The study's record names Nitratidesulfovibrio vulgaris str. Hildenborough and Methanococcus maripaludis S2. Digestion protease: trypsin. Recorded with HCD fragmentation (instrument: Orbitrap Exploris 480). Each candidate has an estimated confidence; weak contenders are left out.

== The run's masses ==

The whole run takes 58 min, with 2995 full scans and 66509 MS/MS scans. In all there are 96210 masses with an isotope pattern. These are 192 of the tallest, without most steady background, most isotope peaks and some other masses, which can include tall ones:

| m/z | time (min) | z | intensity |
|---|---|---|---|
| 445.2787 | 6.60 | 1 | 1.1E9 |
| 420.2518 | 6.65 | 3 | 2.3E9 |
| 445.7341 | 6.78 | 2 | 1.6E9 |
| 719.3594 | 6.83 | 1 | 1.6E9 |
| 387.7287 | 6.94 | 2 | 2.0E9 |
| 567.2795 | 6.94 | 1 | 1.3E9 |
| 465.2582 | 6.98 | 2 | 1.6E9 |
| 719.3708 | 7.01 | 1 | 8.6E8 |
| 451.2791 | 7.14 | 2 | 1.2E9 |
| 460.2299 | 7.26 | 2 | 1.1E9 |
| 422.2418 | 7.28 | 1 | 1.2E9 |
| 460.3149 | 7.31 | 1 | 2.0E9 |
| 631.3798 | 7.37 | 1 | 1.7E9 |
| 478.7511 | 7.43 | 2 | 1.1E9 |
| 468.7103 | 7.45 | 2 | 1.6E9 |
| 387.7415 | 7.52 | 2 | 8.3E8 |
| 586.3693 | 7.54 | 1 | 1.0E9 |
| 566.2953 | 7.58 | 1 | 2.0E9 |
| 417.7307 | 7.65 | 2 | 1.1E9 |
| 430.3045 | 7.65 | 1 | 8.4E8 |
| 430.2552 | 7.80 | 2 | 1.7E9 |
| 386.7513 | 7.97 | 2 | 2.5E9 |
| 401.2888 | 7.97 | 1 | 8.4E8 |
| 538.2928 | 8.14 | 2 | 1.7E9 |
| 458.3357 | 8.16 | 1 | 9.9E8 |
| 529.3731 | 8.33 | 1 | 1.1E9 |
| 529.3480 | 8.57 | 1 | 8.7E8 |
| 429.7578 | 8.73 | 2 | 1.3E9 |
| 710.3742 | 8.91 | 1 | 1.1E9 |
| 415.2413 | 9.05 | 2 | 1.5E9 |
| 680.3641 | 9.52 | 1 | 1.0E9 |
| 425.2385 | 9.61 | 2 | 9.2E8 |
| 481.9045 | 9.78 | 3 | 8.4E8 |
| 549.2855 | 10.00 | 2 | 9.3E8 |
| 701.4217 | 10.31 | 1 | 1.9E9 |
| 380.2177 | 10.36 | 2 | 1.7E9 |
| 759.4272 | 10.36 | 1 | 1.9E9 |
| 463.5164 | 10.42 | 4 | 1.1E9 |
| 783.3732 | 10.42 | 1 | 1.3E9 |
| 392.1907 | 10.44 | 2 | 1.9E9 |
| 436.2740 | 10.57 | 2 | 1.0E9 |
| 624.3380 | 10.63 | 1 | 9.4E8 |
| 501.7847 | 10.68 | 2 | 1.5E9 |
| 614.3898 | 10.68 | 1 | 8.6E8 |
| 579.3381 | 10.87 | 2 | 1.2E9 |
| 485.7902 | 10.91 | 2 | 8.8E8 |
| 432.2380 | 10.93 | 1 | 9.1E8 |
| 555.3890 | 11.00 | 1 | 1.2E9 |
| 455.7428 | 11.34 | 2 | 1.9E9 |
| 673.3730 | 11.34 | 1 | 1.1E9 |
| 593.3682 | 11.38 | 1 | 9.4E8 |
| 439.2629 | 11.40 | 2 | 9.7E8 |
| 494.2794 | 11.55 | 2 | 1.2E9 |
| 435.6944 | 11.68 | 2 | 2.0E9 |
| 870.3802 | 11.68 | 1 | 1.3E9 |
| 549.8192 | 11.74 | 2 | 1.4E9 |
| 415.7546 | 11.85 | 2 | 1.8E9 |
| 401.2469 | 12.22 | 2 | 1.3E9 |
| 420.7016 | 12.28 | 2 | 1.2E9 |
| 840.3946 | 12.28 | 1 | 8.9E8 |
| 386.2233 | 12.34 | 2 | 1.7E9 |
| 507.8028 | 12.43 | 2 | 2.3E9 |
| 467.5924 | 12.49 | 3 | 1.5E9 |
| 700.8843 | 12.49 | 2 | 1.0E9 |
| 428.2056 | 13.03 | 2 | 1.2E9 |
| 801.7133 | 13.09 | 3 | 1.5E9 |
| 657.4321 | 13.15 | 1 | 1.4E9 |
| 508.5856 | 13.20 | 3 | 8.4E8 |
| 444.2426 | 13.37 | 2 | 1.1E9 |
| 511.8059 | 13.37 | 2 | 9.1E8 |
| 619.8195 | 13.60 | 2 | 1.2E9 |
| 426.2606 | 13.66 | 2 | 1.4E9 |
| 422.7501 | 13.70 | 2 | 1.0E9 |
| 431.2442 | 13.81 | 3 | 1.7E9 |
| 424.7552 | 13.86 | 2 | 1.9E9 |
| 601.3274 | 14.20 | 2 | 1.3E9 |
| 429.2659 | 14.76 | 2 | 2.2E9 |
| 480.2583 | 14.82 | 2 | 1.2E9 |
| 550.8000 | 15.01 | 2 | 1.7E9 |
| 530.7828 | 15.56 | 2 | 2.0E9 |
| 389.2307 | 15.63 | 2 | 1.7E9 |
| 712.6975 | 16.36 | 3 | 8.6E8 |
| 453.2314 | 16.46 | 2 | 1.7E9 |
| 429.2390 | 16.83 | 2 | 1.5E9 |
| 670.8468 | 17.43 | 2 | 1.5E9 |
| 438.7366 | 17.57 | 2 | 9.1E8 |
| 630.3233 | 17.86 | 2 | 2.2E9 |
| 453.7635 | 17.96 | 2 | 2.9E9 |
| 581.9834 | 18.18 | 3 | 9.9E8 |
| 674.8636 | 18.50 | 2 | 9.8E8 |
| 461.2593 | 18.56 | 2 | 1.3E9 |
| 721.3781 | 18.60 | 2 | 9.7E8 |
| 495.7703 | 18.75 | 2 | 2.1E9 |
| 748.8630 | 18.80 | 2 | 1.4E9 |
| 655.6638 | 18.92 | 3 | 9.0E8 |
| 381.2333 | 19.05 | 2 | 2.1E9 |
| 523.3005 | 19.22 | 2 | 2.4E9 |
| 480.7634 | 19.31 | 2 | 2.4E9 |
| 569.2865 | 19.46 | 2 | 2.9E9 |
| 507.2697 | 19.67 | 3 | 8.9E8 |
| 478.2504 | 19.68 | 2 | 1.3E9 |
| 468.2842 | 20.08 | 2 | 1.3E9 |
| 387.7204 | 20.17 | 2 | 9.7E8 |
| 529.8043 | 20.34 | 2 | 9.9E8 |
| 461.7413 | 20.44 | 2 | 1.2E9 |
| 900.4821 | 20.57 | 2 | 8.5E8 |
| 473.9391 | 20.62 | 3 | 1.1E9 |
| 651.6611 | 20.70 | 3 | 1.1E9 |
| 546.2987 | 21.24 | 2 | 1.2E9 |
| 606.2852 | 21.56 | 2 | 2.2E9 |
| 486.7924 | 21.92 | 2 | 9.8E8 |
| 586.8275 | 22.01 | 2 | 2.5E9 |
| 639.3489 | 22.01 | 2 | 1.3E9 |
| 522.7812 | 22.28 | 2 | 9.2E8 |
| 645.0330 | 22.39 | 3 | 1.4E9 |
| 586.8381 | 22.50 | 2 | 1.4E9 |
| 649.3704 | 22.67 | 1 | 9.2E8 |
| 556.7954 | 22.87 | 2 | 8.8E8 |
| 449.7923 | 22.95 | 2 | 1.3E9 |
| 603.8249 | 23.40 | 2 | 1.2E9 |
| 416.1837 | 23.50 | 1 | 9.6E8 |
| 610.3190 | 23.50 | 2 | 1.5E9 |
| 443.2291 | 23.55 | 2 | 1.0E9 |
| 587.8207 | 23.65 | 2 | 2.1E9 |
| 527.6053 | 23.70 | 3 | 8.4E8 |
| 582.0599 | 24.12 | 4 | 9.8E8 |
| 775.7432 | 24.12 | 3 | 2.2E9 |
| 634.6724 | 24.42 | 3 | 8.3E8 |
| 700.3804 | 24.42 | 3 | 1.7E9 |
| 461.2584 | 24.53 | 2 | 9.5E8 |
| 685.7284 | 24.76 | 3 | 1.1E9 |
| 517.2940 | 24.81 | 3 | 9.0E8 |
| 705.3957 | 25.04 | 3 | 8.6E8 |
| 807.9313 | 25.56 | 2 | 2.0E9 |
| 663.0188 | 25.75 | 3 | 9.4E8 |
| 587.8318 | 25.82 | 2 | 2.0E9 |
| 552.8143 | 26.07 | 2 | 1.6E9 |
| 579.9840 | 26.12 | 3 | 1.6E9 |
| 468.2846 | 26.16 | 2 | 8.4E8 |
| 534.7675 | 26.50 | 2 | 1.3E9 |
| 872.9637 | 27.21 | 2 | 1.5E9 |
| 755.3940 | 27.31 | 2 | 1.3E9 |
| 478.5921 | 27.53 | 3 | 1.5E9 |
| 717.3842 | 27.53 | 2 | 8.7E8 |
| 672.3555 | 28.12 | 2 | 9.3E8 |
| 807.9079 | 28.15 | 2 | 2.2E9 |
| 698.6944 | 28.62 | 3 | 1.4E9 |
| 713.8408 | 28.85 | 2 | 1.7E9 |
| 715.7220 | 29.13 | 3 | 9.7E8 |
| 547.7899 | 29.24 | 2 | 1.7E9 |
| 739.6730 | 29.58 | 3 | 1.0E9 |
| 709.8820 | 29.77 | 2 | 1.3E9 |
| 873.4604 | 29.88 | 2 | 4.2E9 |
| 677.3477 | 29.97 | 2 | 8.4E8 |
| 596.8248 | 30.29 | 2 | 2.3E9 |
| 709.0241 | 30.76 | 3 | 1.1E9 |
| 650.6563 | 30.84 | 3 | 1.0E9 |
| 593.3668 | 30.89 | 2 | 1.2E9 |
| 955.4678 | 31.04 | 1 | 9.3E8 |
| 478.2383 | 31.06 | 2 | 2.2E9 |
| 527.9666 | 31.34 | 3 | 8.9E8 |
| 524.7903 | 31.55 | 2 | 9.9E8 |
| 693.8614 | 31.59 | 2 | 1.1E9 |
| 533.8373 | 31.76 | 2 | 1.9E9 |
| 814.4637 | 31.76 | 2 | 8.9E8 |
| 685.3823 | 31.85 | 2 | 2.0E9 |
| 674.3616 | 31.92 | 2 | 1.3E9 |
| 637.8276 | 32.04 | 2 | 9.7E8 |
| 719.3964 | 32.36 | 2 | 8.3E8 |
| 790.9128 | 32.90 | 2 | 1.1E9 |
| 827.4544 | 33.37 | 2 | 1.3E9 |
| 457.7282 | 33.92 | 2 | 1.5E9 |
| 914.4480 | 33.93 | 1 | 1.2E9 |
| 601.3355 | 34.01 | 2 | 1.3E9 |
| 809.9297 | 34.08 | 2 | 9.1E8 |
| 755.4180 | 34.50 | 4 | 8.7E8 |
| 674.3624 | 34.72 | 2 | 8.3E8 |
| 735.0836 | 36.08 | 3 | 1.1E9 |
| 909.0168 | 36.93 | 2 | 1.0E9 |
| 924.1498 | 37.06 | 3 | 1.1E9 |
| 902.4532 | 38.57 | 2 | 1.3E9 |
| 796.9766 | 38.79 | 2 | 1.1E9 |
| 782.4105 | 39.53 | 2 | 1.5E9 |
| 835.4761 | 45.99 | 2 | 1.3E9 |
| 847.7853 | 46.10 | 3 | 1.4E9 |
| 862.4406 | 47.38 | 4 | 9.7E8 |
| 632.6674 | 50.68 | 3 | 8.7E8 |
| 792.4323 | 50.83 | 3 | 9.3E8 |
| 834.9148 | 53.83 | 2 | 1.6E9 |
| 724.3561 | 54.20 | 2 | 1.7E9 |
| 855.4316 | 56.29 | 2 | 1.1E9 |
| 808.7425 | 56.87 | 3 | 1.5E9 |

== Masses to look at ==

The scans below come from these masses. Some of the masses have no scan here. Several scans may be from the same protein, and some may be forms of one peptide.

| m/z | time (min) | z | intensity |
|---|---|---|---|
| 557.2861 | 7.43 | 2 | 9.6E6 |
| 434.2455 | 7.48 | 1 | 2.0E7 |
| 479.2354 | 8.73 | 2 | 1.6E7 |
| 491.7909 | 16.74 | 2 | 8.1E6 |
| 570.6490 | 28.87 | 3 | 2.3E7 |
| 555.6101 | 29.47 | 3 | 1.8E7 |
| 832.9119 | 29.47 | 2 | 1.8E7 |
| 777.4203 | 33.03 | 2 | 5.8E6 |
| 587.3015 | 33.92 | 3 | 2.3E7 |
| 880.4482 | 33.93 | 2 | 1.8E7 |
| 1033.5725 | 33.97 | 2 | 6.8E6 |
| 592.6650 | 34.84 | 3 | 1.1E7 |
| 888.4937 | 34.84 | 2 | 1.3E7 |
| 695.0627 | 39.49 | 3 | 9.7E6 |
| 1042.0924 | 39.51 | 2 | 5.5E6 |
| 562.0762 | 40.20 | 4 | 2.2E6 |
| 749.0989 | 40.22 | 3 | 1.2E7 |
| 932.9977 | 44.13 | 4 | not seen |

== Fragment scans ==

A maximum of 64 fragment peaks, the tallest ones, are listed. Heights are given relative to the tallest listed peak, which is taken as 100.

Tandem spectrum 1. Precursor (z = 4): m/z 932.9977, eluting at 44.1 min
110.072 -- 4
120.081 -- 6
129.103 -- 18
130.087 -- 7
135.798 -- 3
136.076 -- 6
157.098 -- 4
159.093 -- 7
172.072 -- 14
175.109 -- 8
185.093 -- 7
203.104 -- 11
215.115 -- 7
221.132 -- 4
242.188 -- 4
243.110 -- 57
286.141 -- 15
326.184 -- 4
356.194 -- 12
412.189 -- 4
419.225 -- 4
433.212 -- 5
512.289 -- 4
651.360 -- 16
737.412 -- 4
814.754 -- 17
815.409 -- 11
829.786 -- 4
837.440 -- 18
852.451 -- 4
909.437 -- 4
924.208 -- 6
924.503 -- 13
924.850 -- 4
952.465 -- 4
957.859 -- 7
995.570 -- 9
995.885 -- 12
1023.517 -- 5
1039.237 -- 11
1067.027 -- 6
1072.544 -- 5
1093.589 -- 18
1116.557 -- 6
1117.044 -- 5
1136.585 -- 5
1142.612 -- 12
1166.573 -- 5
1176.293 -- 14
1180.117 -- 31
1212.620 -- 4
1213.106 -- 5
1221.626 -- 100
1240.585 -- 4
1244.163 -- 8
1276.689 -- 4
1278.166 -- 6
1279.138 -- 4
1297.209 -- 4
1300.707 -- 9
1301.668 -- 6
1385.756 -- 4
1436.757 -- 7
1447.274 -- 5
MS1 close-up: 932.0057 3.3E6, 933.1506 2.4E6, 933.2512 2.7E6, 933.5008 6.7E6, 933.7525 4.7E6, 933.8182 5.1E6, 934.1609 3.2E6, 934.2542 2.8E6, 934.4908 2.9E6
Interpretation: TTTFYMLTGIIKPTAGIVRLDGQDIADWPLHER
Confidence: 90%
Peaks accounted for: 651.360 (y5), 326.184 (y5^2), 837.440 (y6), 419.225 (y6^2), 952.465 (y7), 1136.585 (y9), 1180.117 (y21^2), 1244.163 (y22^2), 829.786 (y22^3), 1300.707 (y23^2), 1385.756 (y25^2), 957.859 (y26^3), 1039.237 (y28^3), 1093.589 (y29^3), 1176.293 (y31^3), 203.104 (b2), 1142.612 (b31^3), 1072.544 (y19-17^2), 185.093 (b2-18), 286.141 (b3-18), 433.212 (b4-18), 175.109 (a2), 412.189 (internal TFY), 110.072 (imm H), 120.081 (imm F), 136.076 (imm Y), 159.093 (imm W)

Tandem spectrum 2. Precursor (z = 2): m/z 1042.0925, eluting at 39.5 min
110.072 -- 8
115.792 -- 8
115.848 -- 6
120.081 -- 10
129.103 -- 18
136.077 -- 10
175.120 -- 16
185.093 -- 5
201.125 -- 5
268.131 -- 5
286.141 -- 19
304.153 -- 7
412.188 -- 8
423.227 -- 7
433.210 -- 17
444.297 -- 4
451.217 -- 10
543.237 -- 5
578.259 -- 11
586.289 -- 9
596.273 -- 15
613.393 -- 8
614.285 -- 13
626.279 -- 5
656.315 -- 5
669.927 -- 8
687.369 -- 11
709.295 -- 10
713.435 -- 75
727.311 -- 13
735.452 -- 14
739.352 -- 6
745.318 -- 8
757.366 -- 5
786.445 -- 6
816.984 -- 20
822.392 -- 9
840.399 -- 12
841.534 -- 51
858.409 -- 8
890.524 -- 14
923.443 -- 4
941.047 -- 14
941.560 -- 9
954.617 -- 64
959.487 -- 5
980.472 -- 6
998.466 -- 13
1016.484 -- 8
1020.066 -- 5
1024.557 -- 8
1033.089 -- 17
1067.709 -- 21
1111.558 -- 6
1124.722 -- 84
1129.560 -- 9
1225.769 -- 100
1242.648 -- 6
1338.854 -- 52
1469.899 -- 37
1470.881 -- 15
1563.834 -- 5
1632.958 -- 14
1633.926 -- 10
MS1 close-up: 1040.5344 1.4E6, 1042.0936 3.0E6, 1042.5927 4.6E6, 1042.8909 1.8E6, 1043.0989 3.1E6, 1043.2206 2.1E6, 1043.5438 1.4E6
Interpretation: TTTFYMLTGIIKPTAGIVR
Confidence: 99%
Peaks accounted for: 175.120 (y1), 444.297 (y4), 713.435 (y7), 841.534 (y8), 954.617 (y9), 1067.709 (y10), 1124.722 (y11), 1225.769 (y12), 613.393 (y12^2), 1338.854 (y13), 669.927 (y13^2), 1469.899 (y14), 735.452 (y14^2), 1632.958 (y15), 816.984 (y15^2), 890.524 (y16^2), 941.047 (y17^2), 304.153 (b3), 451.217 (b4), 614.285 (b5), 745.318 (b6), 858.409 (b7), 1016.484 (b9), 1129.560 (b10), 1242.648 (b11), 185.093 (b2-18), 286.141 (b3-18), 433.210 (b4-18), 596.273 (b5-18), 727.311 (b6-18), 840.399 (b7-18), 998.466 (b9-18), 1111.558 (b10-18), 423.227 (a4), 586.289 (a5), 1033.089 (precursor-18^2), 412.188 (internal TFY), 120.081 (imm F), 136.077 (imm Y)

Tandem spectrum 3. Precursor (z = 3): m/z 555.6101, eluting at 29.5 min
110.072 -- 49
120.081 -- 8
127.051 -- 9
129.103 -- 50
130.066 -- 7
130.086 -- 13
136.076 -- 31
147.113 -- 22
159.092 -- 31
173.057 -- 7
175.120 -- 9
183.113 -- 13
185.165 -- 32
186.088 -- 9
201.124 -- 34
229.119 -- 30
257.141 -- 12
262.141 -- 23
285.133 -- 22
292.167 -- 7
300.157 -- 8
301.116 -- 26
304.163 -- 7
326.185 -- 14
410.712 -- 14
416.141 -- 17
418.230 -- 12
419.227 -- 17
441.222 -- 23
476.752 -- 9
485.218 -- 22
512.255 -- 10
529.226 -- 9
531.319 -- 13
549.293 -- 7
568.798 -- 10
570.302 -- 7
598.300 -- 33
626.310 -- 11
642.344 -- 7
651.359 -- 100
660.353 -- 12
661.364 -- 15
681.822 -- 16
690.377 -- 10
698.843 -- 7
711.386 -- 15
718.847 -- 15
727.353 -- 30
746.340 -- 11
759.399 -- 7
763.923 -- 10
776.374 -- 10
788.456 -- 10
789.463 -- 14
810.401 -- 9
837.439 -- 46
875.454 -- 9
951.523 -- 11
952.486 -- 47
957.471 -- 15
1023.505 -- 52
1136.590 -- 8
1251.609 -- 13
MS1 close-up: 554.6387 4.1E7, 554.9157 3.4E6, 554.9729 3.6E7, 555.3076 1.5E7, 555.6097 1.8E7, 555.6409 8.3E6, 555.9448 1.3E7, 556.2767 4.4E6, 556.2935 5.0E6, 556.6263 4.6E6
Relative to scan 1, the neutral mass is about 2064.15 Da lighter. Shared peaks include that scan's y5, y5^2, y6, y6^2 and y9.
Interpretation: LDGQDIADWPLHER
Confidence: 99%
Peaks accounted for: 175.120 (y1), 304.163 (y2), 441.222 (y3), 651.359 (y5), 326.185 (y5^2), 837.439 (y6), 419.227 (y6^2), 1023.505 (y8), 512.255 (y8^2), 1136.590 (y9), 568.798 (y9^2), 1251.609 (y10), 626.310 (y10^2), 718.847 (y12^2), 776.374 (y13^2), 229.119 (b2), 529.226 (b5), 410.712 (y6-17^2), 681.822 (y11-17^2), 201.124 (a2), 173.057 (internal DG), 186.088 (internal GQ), 300.157 (internal DIA), 301.116 (internal DGQ), 416.141 (internal DGQD), 110.072 (imm H), 159.092 (imm W)
Probable co-eluting peptide: HFAELIYKEIGVDK [z=3] - 147.113 (y1), 262.141 (y2), 285.133 (b2), 418.230 (y4), 485.218 (b4), 531.319 (y5), 598.300 (b5), 711.386 (b6), 788.456 (y7), 951.523 (y8)

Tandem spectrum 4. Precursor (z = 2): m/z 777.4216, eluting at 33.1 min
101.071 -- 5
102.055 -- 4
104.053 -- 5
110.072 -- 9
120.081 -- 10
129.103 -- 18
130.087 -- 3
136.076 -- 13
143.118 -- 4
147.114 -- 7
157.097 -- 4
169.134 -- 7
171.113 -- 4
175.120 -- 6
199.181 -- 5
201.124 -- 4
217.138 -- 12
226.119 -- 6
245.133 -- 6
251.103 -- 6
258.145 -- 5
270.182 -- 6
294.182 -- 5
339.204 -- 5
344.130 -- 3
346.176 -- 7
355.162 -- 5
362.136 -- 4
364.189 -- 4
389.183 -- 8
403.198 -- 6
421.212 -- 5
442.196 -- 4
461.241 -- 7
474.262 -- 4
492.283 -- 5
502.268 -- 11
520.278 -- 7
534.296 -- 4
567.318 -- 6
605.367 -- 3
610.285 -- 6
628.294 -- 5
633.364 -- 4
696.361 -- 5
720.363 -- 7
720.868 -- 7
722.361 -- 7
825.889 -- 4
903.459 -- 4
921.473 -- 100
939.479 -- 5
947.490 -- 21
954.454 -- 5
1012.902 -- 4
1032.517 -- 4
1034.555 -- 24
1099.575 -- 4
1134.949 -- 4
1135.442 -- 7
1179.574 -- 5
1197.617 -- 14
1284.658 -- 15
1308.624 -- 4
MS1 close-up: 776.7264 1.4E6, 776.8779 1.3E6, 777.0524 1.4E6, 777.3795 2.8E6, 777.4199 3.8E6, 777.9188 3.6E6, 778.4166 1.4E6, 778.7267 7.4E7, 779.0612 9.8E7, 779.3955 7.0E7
Interpretation: VGLSYLPQESSVFK
Confidence: 99%
Peaks accounted for: 147.114 (y1), 294.182 (y2), 567.318 (y5), 696.361 (y6), 921.473 (y8), 461.241 (y8^2), 1034.555 (y9), 1197.617 (y10), 1284.658 (y11), 157.097 (b2), 270.182 (b3), 520.278 (b5), 633.364 (b6), 130.087 (y1-17), 903.459 (y8-18), 339.204 (b4-18), 502.268 (b5-18), 129.103 (a2), 492.283 (a5), 605.367 (a6), 143.118 (internal GL-28), 171.113 (internal GL), 201.124 (internal LS), 226.119 (internal PQ), 251.103 (internal SY), 258.145 (internal GLS), 346.176 (internal LSY-18), 355.162 (internal PQE), 364.189 (internal LSY), 421.212 (internal GLSY), 442.196 (internal PQES), 628.294 (internal PQESSV), 101.071 (imm Q), 102.055 (imm E), 120.081 (imm F), 136.076 (imm Y)

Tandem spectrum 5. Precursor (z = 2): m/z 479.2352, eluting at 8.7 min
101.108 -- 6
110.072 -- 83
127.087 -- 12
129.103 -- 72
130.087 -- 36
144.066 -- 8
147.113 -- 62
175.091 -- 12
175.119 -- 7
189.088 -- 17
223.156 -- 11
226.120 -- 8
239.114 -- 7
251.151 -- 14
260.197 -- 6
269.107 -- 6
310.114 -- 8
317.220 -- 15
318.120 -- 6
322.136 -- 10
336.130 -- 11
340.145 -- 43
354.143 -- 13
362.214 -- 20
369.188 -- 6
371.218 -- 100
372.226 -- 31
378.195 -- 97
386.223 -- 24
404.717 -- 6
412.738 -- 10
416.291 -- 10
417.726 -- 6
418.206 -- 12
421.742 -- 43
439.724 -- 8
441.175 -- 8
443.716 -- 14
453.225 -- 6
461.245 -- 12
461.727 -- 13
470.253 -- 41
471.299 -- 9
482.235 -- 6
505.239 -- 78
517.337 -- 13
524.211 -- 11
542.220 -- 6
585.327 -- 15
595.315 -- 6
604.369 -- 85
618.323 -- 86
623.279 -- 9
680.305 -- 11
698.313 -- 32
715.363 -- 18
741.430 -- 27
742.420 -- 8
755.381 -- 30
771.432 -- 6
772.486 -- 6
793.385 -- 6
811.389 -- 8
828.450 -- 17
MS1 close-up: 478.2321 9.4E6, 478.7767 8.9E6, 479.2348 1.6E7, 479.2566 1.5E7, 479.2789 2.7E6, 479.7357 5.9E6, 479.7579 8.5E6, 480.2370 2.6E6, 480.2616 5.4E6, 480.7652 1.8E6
Interpretation: AMHLSGGER
Confidence: 99%
Peaks accounted for: 175.119 (y1), 418.206 (y4), 505.239 (y5), 618.323 (y6), 755.381 (y7), 378.195 (y7^2), 443.716 (y8^2), 340.145 (b3), 369.188 (y7-18^2), 322.136 (b3-18), 175.091 (a2), 110.072 (imm H)
Probable co-eluting peptide: DTHSTVGLK [z=2] - 147.113 (y1), 260.197 (y2), 317.220 (y3), 354.143 (b3), 416.291 (y4), 441.175 (b4), 517.337 (y5), 542.220 (b5), 604.369 (y6), 698.313 (b7), 741.430 (y7)

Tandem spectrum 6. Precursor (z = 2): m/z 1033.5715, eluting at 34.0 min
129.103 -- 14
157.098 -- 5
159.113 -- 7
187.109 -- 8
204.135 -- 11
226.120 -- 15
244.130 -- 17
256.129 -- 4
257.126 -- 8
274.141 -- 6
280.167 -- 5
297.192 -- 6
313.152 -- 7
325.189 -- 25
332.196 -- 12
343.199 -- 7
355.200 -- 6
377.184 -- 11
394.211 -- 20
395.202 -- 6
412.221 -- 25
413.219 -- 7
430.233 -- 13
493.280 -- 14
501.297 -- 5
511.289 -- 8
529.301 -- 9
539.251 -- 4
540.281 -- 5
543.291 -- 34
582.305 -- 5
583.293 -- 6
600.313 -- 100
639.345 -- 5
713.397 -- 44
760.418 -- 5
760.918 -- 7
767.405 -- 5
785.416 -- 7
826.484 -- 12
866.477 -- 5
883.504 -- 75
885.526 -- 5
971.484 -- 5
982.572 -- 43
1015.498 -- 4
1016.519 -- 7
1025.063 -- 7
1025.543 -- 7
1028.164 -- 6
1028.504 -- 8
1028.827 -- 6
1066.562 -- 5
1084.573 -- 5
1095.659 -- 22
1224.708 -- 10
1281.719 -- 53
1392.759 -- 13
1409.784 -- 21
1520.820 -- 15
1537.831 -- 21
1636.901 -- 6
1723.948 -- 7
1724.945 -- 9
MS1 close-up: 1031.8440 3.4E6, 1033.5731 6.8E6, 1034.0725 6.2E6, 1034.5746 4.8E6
Interpretation: GVSVSVQQGEIVGLLGPNGAGK
Confidence: 99%
Peaks accounted for: 204.135 (y2), 332.196 (y4), 543.291 (y6), 600.313 (y7), 713.397 (y8), 826.484 (y9), 883.504 (y10), 982.572 (y11), 1095.659 (y12), 1224.708 (y13), 1281.719 (y14), 1409.784 (y15), 1537.831 (y16), 1636.901 (y17), 1723.948 (y18), 157.098 (b2), 244.130 (b3), 343.199 (b4), 430.233 (b5), 529.301 (b6), 785.416 (b8), 971.484 (b10), 1084.573 (b11), 187.109 (y2-17), 583.293 (y7-17), 866.477 (y10-17), 1392.759 (y15-17), 1520.820 (y16-17), 760.418 (y16-18^2), 760.918 (y16-17^2), 226.120 (b3-18), 325.189 (b4-18), 412.221 (b5-18), 511.289 (b6-18), 639.345 (b7-18), 767.405 (b8-18), 1066.562 (b11-18), 129.103 (a2), 1025.063 (precursor-17^2), 256.129 (internal SVS-18), 257.126 (internal QQ), 274.141 (internal SVS), 413.219 (internal VQQG), 1724.945 (y18 13C)

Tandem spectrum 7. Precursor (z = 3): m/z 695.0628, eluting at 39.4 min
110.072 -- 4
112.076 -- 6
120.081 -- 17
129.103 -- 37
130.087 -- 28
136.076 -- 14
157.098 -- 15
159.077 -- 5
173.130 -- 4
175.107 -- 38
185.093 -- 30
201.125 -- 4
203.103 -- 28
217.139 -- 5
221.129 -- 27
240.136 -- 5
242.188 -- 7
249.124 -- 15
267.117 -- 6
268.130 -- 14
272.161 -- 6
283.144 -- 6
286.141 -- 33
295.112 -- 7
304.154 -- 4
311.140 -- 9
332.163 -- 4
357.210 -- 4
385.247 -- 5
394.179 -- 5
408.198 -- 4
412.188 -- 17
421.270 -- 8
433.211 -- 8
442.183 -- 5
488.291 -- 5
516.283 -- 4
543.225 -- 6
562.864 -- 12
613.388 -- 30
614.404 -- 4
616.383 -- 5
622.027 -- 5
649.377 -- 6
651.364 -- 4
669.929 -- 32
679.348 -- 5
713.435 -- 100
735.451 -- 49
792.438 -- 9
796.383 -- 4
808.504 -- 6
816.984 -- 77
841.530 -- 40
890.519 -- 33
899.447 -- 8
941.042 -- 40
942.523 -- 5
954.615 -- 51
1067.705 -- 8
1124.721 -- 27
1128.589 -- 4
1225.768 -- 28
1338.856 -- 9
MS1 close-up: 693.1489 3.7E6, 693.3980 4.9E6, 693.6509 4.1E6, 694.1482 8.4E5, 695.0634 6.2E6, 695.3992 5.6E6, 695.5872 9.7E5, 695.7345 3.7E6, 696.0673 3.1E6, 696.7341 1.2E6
Same neutral mass as scan 2, at another charge and at about the same time. Shared peaks include that scan's y12, y12^2, y13, y13^2, y14^2, y15^2, y16^2 and y17^2.
Interpretation: TTTFYMLTGIIKPTAGIVR
Confidence: 99%
Peaks accounted for: 616.383 (y6), 713.435 (y7), 841.530 (y8), 421.270 (y8^2), 954.615 (y9), 1067.705 (y10), 1124.721 (y11), 562.864 (y11^2), 1225.768 (y12), 613.388 (y12^2), 1338.856 (y13), 669.929 (y13^2), 735.451 (y14^2), 816.984 (y15^2), 890.519 (y16^2), 941.042 (y17^2), 203.103 (b2), 304.154 (b3), 185.093 (b2-18), 286.141 (b3-18), 433.211 (b4-18), 175.107 (a2), 159.077 (internal TG), 221.129 (internal TF-28), 242.188 (internal IK), 249.124 (internal TF), 267.117 (internal YM-28), 272.161 (internal LTG), 283.144 (internal FY-28), 295.112 (internal YM), 311.140 (internal FY), 385.247 (internal LTGI), 394.179 (internal TFY-18), 408.198 (internal YML), 412.188 (internal TFY), 442.183 (internal FYM), 120.081 (imm F), 136.076 (imm Y)

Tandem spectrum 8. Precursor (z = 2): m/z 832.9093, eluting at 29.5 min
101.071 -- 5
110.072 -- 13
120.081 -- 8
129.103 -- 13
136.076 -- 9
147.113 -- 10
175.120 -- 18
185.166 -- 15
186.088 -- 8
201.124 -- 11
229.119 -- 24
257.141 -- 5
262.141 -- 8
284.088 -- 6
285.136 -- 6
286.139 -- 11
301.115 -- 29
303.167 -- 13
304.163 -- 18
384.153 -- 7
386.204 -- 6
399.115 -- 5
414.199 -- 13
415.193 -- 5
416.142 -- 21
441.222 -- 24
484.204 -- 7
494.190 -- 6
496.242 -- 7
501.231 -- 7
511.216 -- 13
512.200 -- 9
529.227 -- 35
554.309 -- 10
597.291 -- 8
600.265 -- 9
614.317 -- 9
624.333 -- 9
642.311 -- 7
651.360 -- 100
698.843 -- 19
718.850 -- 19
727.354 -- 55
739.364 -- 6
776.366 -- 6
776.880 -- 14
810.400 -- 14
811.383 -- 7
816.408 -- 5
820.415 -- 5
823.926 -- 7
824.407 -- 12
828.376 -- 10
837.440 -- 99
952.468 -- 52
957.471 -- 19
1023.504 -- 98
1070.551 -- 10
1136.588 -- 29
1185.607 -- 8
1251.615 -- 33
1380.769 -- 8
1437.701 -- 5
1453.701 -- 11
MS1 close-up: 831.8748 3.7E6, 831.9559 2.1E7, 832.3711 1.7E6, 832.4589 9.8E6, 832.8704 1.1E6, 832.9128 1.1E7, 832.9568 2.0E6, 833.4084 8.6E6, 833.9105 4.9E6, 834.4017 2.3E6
Same neutral mass as scan 3, at another charge and at about the same time. The peaks in common include that scan's y3, y5, y6, y8, y9, y10, y12^2 and y13^2.
Interpretation: LDGQDIADWPLHER
Confidence: 99%
Peaks accounted for: 175.120 (y1), 304.163 (y2), 441.222 (y3), 554.309 (y4), 651.360 (y5), 837.440 (y6), 952.468 (y7), 1023.504 (y8), 1136.588 (y9), 1251.615 (y10), 718.850 (y12^2), 776.366 (y13^2), 229.119 (b2), 286.139 (b3), 414.199 (b4), 529.227 (b5), 642.311 (b6), 828.376 (b8), 820.415 (y6-17), 511.216 (b5-18), 512.200 (b5-17), 201.124 (a2), 386.204 (a4), 501.231 (a5), 614.317 (a6), 186.088 (internal GQ), 301.115 (internal DGQ), 416.142 (internal DGQD), 101.071 (imm Q), 110.072 (imm H)
Probable co-eluting peptide: LVGPNDLFADKSFDK [z=2] - 147.113 (y1), 262.141 (y2), 496.242 (y4), 624.333 (y5), 739.364 (y6), 810.400 (y7), 957.471 (y8), 1070.551 (y9), 1453.701 (y13)

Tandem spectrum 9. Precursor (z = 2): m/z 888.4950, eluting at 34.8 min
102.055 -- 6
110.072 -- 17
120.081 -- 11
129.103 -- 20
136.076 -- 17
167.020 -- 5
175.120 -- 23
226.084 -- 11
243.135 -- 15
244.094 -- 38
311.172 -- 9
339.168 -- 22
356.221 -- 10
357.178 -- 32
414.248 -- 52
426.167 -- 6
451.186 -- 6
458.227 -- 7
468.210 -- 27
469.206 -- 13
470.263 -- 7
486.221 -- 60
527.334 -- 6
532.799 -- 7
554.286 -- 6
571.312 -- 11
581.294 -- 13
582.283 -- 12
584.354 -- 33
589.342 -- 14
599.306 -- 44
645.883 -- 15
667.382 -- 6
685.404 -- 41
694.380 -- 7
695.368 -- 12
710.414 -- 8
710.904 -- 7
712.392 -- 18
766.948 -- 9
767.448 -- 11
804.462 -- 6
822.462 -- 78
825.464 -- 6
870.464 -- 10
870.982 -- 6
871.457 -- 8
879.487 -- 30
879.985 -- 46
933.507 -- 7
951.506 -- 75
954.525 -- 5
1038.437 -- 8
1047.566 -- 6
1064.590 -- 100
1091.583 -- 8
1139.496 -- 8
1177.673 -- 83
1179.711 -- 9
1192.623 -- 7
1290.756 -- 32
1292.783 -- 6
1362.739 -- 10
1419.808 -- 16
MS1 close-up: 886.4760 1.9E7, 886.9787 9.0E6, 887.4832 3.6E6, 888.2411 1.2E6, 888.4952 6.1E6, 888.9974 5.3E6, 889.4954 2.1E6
Interpretation: ENLEIILEHTGLPAAR
Confidence: 99%
Peaks accounted for: 175.120 (y1), 414.248 (y4), 527.334 (y5), 584.354 (y6), 685.404 (y7), 822.462 (y8), 951.506 (y9), 1064.590 (y10), 532.799 (y10^2), 1177.673 (y11), 589.342 (y11^2), 1290.756 (y12), 645.883 (y12^2), 1419.808 (y13), 766.948 (y14^2), 244.094 (b2), 357.178 (b3), 486.221 (b4), 599.306 (b5), 712.392 (b6), 954.525 (b8), 1091.583 (b9), 1192.623 (b10), 1362.739 (b12), 1047.566 (y10-17), 226.084 (b2-18), 339.168 (b3-18), 468.210 (b4-18), 581.294 (b5-18), 582.283 (b5-17), 694.380 (b6-18), 695.368 (b6-17), 102.055 (a1), 458.227 (a4), 571.312 (a5), 879.487 (precursor-18^2), 879.985 (precursor-17^2), 243.135 (internal LE), 356.221 (internal LEI), 470.263 (internal NLEI), 110.072 (imm H), 767.448 (y14^2 13C)

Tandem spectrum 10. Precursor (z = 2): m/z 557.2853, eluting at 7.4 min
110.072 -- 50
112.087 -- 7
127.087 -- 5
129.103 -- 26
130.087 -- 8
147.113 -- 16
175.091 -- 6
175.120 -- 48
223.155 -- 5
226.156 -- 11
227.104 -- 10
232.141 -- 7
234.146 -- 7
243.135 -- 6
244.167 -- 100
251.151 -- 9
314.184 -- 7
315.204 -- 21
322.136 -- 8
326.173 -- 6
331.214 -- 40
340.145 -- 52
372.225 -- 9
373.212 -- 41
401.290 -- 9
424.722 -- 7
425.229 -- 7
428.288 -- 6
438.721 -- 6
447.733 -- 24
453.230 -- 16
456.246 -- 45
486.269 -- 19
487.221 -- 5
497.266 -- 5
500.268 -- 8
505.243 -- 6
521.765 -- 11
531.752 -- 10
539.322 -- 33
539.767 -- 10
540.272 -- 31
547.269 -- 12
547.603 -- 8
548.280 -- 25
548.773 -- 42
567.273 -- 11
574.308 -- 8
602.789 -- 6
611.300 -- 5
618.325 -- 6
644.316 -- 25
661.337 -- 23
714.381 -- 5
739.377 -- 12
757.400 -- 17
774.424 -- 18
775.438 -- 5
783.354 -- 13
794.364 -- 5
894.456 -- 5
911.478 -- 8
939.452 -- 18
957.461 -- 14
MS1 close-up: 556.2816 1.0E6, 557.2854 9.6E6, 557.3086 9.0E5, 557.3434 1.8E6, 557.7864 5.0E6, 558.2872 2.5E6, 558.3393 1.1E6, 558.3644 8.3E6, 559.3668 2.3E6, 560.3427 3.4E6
Against scan 5, this peptide measures about 156.10 Da heavier. Recurring here: that scan's b3 and y1. Shifted by that mass, divided by the ion's charge: that scan's y4 to 574.308 (y5 here), y5 to 661.337 (y6 here), y6 to 774.424 (y7 here), y7 to 911.478 (y8 here), y7^2 to 456.246 (y8^2 here).
Interpretation: AMHLSGGERR
Confidence: 99%
Peaks accounted for: 175.120 (y1), 574.308 (y5), 661.337 (y6), 774.424 (y7), 911.478 (y8), 456.246 (y8^2), 521.765 (y9^2), 340.145 (b3), 453.230 (b4), 783.354 (b8), 939.452 (b9), 644.316 (y6-17), 757.400 (y7-17), 894.456 (y8-17), 447.733 (y8-17^2), 322.136 (b3-18), 175.091 (a2), 548.280 (precursor-18^2), 548.773 (precursor-17^2), 223.155 (internal HL-28), 251.151 (internal HL), 110.072 (imm H), 112.087 (imm R-17)

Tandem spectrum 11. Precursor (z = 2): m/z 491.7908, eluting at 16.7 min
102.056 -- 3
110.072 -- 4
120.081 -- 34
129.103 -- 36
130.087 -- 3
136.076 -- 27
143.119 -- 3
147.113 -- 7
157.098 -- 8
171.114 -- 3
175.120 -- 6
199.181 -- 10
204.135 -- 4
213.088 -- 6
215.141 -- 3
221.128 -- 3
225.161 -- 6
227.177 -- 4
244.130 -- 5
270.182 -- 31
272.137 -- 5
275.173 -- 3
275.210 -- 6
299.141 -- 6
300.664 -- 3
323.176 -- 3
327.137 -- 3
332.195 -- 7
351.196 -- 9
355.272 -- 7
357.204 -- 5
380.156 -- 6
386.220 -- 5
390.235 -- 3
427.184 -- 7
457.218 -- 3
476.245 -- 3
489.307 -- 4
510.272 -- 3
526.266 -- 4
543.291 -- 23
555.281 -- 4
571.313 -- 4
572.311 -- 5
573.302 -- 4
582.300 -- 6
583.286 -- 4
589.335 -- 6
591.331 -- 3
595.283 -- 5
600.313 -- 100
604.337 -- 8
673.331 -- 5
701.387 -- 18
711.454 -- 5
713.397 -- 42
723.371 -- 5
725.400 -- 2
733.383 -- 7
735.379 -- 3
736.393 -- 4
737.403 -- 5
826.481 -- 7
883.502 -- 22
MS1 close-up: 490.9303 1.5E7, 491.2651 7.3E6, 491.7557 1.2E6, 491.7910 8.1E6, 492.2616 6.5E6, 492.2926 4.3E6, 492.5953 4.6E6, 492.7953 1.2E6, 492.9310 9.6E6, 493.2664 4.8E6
Against scan 6, the neutral mass is about 1083.56 Da lighter. Recurring here: that scan's y2, y4, y6, y7, y8, y9 and y10.
Interpretation: VGLLGPNGAGK
Confidence: 75%
Alternative assignments: VGLIGPNGAGK, 25%
Fragments explained for the leading candidate: 147.113 (y1), 204.135 (y2), 275.173 (y3), 332.195 (y4), 543.291 (y6), 600.313 (y7), 300.664 (y7^2), 713.397 (y8), 357.204 (y8^2), 826.481 (y9), 883.502 (y10), 157.098 (b2), 270.182 (b3), 130.087 (y1-17), 526.266 (y6-17), 583.286 (y7-17), 129.103 (a2), 143.119 (internal GL-28), 171.114 (internal GL), 199.181 (internal LL-28), 227.177 (internal LL)

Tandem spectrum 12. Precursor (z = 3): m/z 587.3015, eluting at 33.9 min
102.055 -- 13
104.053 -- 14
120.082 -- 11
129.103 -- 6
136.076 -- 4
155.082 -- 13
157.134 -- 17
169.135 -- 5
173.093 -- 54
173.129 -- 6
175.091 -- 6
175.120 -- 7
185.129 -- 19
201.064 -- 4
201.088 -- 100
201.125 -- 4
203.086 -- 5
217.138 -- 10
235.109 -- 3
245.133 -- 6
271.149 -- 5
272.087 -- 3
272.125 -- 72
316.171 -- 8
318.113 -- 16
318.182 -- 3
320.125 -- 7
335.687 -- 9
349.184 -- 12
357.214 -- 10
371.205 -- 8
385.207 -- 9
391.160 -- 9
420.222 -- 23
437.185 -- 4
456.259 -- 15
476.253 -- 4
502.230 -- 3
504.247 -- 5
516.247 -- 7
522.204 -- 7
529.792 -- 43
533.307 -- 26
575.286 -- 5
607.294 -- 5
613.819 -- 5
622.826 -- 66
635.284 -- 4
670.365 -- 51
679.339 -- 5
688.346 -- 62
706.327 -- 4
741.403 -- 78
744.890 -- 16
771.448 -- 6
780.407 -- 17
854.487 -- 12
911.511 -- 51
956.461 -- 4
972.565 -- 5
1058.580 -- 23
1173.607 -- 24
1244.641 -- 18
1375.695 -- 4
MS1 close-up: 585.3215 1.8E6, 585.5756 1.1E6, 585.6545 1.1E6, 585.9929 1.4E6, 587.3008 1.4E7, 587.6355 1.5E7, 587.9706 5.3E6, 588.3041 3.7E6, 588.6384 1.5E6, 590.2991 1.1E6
Interpretation: AEALMADFGIAHLASSR
Confidence: 99%
Peaks accounted for: 175.120 (y1), 349.184 (y3), 420.222 (y4), 533.307 (y5), 670.365 (y6), 335.687 (y6^2), 741.403 (y7), 371.205 (y7^2), 854.487 (y8), 911.511 (y9), 456.259 (y9^2), 1058.580 (y10), 529.792 (y10^2), 1173.607 (y11), 1244.641 (y12), 622.826 (y12^2), 1375.695 (y13), 688.346 (y13^2), 744.890 (y14^2), 780.407 (y15^2), 201.088 (b2), 272.125 (b3), 385.207 (b4), 516.247 (b5), 613.819 (y12-18^2), 679.339 (y13-18^2), 173.093 (a2), 357.214 (a4), 157.134 (internal AL-28), 175.091 (internal MA-28), 185.129 (internal AL), 203.086 (internal MA), 217.138 (internal LM-28), 245.133 (internal LM), 316.171 (internal ALM), 318.113 (internal MAD), 318.182 (internal FGI), 320.125 (internal DFG), 391.160 (internal ADFG), 102.055 (imm E), 104.053 (imm M), 120.082 (imm F)

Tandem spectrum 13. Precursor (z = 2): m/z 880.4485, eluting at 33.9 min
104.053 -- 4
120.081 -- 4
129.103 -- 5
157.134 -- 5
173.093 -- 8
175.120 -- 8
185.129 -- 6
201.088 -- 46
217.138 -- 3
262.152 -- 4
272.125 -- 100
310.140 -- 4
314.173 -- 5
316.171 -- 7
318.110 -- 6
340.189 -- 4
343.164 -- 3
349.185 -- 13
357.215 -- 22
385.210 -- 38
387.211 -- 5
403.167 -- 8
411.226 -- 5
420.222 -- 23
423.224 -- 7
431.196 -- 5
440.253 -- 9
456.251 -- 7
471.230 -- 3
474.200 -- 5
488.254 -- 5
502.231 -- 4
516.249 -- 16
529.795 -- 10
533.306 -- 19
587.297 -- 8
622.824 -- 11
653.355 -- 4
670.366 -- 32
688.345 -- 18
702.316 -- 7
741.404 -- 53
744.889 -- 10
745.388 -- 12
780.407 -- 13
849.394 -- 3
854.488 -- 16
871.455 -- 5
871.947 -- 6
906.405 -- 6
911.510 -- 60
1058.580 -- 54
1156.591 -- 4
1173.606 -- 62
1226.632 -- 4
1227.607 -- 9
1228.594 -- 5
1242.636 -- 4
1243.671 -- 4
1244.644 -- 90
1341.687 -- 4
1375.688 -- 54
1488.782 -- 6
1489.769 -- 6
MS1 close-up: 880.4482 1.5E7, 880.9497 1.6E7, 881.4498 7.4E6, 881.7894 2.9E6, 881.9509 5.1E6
The same neutral mass as scan 12, in a different charge state and at about the same time. Shared peaks include scan 12's y10^2, y11, y12, y12^2, y13, y13^2, y14^2 and y15^2.
Interpretation: AEALMADFGIAHLASSR
Confidence: 99%
Peaks accounted for: 175.120 (y1), 262.152 (y2), 349.185 (y3), 420.222 (y4), 533.306 (y5), 670.366 (y6), 741.404 (y7), 854.488 (y8), 911.510 (y9), 1058.580 (y10), 529.795 (y10^2), 1173.606 (y11), 1244.644 (y12), 622.824 (y12^2), 1375.688 (y13), 688.345 (y13^2), 1488.782 (y14), 744.889 (y14^2), 780.407 (y15^2), 201.088 (b2), 272.125 (b3), 385.210 (b4), 516.249 (b5), 702.316 (b7), 906.405 (b9), 1226.632 (y12-18), 173.093 (a2), 357.215 (a4), 488.254 (a5), 157.134 (internal AL-28), 185.129 (internal AL), 314.173 (internal EAL), 316.171 (internal ALM), 387.211 (internal ALMA), 431.196 (internal LMAD), 104.053 (imm M), 120.081 (imm F), 745.388 (y14^2 13C)

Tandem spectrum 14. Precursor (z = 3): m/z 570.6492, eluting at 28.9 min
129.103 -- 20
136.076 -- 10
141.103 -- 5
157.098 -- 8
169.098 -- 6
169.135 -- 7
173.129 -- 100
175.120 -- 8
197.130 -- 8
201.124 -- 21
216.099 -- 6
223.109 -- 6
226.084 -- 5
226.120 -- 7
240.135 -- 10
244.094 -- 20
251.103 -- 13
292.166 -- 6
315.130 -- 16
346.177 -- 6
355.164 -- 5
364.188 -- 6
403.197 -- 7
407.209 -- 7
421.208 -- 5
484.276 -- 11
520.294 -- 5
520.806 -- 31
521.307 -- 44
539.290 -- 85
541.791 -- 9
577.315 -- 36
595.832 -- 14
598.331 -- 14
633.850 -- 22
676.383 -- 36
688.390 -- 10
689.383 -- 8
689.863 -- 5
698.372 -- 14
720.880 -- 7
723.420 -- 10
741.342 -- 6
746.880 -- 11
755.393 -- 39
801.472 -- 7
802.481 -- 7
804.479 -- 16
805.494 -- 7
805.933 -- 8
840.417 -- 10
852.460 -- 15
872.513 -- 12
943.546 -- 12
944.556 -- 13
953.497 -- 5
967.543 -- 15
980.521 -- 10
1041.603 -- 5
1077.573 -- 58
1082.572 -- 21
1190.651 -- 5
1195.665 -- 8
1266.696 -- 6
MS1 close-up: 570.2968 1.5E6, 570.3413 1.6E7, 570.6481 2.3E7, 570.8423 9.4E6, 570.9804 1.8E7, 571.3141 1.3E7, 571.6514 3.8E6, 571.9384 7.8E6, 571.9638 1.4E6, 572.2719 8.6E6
Relative to scan 4, this peptide measures about 156.10 Da heavier. The peaks in common include that scan's b2. Moved by the same mass, divided by the ion's charge: scan 4's y5 to 723.420 (y6 here), y6 to 852.460 (y7 here), y8 to 1077.573 (y9 here), y8^2 to 539.290 (y9^2 here), y9 to 1190.651 (y10 here).
Interpretation: VGLSYLPQESSVFKR
Confidence: 99%
Peaks accounted for: 175.120 (y1), 723.420 (y6), 852.460 (y7), 980.521 (y8), 1077.573 (y9), 539.290 (y9^2), 1190.651 (y10), 595.832 (y10^2), 720.880 (y12^2), 805.933 (y14^2), 157.098 (b2), 129.103 (a2), 346.177 (internal LSY-18), 355.164 (internal PQE), 364.188 (internal LSY), 421.208 (internal GLSY), 136.076 (imm Y)
Probable co-eluting peptide: VPAALAEELVK [z=2] - 197.130 (b2), 688.390 (y6), 801.472 (y7), 872.513 (y8), 943.546 (y9)

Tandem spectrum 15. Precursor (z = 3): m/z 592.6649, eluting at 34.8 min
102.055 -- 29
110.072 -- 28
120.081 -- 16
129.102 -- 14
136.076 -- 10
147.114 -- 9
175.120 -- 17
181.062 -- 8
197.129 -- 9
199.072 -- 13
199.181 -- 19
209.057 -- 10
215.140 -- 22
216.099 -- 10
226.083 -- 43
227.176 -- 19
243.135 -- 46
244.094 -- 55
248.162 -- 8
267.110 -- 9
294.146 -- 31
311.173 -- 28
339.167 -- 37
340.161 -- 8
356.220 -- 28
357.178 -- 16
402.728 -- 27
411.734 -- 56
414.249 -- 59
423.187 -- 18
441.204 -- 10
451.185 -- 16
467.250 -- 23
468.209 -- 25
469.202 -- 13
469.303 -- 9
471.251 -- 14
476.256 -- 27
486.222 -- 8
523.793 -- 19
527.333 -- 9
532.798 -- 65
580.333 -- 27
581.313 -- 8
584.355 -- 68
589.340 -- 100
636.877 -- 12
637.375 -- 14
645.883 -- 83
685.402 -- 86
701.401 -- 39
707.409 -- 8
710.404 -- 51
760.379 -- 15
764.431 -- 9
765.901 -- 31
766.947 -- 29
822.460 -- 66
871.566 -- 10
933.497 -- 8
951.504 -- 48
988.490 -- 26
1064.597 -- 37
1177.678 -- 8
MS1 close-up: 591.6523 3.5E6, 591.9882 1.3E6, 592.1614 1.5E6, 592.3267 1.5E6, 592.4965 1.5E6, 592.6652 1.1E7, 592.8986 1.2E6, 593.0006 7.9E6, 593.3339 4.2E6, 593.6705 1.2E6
Same neutral mass as scan 9, at another charge and at about the same time. Recurring here: scan 9's y8, y9, y10, y10^2, y11, y11^2, y12^2 and y14^2.
Interpretation: ENLEIILEHTGLPAAR
Confidence: 99%
Peaks accounted for: 175.120 (y1), 414.249 (y4), 527.333 (y5), 584.355 (y6), 685.402 (y7), 822.460 (y8), 411.734 (y8^2), 951.504 (y9), 476.256 (y9^2), 1064.597 (y10), 532.798 (y10^2), 1177.678 (y11), 589.340 (y11^2), 645.883 (y12^2), 710.404 (y13^2), 766.947 (y14^2), 244.094 (b2), 357.178 (b3), 486.222 (b4), 402.728 (y8-18^2), 933.497 (y9-18), 467.250 (y9-18^2), 523.793 (y10-18^2), 580.333 (y11-18^2), 636.877 (y12-18^2), 637.375 (y12-17^2), 701.401 (y13-18^2), 226.083 (b2-18), 339.167 (b3-18), 468.209 (b4-18), 102.055 (a1), 216.099 (a2), 199.181 (internal II-28), 215.140 (internal LE-28), 227.176 (internal II), 243.135 (internal LE), 267.110 (internal EH), 356.220 (internal LEI), 469.303 (internal LEII), 110.072 (imm H)

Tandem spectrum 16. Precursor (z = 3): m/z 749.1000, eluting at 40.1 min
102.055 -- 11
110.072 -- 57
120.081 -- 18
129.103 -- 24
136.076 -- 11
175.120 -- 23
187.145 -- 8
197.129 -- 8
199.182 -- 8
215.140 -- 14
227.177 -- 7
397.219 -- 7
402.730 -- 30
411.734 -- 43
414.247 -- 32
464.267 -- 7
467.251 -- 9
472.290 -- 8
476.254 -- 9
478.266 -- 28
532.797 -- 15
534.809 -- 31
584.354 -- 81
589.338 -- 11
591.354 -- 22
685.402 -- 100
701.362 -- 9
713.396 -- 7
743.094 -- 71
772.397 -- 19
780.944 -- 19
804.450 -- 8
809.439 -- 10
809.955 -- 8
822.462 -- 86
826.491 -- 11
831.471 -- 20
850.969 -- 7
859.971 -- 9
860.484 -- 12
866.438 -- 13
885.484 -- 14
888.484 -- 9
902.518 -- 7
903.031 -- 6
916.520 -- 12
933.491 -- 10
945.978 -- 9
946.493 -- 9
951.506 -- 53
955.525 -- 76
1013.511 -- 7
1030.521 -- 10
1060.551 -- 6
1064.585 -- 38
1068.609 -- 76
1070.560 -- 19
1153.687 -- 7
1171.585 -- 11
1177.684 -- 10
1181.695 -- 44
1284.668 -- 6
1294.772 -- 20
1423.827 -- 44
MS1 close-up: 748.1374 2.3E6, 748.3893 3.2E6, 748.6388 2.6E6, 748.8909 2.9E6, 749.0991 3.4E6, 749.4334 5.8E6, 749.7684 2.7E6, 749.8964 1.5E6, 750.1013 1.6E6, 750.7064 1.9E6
Compared with scan 9, the neutral mass is about 469.30 Da heavier. Shared peaks include scan 9's y6, y7, y8, y9, y10, y10^2, y11 and y11^2. Shifted by that mass: that scan's b2 to 713.396 (b6 here), b3 to 826.491 (b7 here), b4 to 955.525 (b8 here), b5 to 1068.609 (b9 here), b6 to 1181.695 (b10 here).
Interpretation: LTVRENLEIILEHTGLPAAR
Confidence: 99%
Peaks accounted for: 175.120 (y1), 414.247 (y4), 584.354 (y6), 685.402 (y7), 822.462 (y8), 411.734 (y8^2), 951.506 (y9), 476.254 (y9^2), 1064.585 (y10), 532.797 (y10^2), 1177.684 (y11), 589.338 (y11^2), 888.484 (y16^2), 215.140 (b2), 713.396 (b6), 826.491 (b7), 955.525 (b8), 478.266 (b8^2), 1068.609 (b9), 534.809 (b9^2), 1181.695 (b10), 591.354 (b10^2), 1294.772 (b11), 1423.827 (b12), 780.944 (b13^2), 831.471 (b14^2), 859.971 (b15^2), 916.520 (b16^2), 397.219 (y4-17), 804.450 (y8-18), 402.730 (y8-18^2), 933.491 (y9-18), 467.251 (y9-18^2), 197.129 (b2-18), 850.969 (b15-18^2), 187.145 (a2), 743.094 (precursor-18^3), 199.182 (internal II-28), 227.177 (internal II), 102.055 (imm E), 110.072 (imm H)

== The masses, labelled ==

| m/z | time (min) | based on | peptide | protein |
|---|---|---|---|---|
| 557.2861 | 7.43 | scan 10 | AMHLSGGERR | ABC transporter, ATP-binding protein (Q72BK8) |
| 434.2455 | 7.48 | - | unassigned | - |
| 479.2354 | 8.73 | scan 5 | AMHLSGGER | ABC transporter, ATP-binding protein (Q72BK8) |
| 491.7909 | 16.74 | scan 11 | VGLLGPNGAGK (I or L uncertain) | ABC transporter, ATP-binding protein (Q72BK8) |
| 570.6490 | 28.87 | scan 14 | VGLSYLPQESSVFKR | ABC transporter, ATP-binding protein (Q72BK8) |
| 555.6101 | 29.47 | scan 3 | LDGQDIADWPLHER | ABC transporter, ATP-binding protein (Q72BK8) |
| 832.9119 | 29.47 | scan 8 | LDGQDIADWPLHER | ABC transporter, ATP-binding protein (Q72BK8) |
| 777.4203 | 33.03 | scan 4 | VGLSYLPQESSVFK | ABC transporter, ATP-binding protein (Q72BK8) |
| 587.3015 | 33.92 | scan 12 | AEALMADFGIAHLASSR | ABC transporter, ATP-binding protein (Q72BK8) |
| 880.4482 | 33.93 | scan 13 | AEALMADFGIAHLASSR | ABC transporter, ATP-binding protein (Q72BK8) |
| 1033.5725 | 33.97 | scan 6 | GVSVSVQQGEIVGLLGPNGAGK | ABC transporter, ATP-binding protein (Q72BK8) |
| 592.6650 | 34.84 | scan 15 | ENLEIILEHTGLPAAR | ABC transporter, ATP-binding protein (Q72BK8) |
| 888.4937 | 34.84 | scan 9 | ENLEIILEHTGLPAAR | ABC transporter, ATP-binding protein (Q72BK8) |
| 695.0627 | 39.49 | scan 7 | TTTFYMLTGIIKPTAGIVR | ABC transporter, ATP-binding protein (Q72BK8) |
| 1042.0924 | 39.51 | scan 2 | TTTFYMLTGIIKPTAGIVR | ABC transporter, ATP-binding protein (Q72BK8) |
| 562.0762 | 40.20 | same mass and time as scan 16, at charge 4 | LTVRENLEIILEHTGLPAAR | ABC transporter, ATP-binding protein (Q72BK8) |
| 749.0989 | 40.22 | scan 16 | LTVRENLEIILEHTGLPAAR | ABC transporter, ATP-binding protein (Q72BK8) |
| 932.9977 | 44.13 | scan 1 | TTTFYMLTGIIKPTAGIVRLDGQDIADWPLHER | ABC transporter, ATP-binding protein (Q72BK8) |

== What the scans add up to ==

- Scans 1, 2, 3, 4, 5, 6, 7, 8, 9, 10, 11, 12, 13, 14, 15 and 16: 12 peptides of ABC transporter, ATP-binding protein (DVU_1627, Q72BK8, Nitratidesulfovibrio vulgaris). These scans cover residues 22-76, 79-113 and 118-144 of its 241 residues.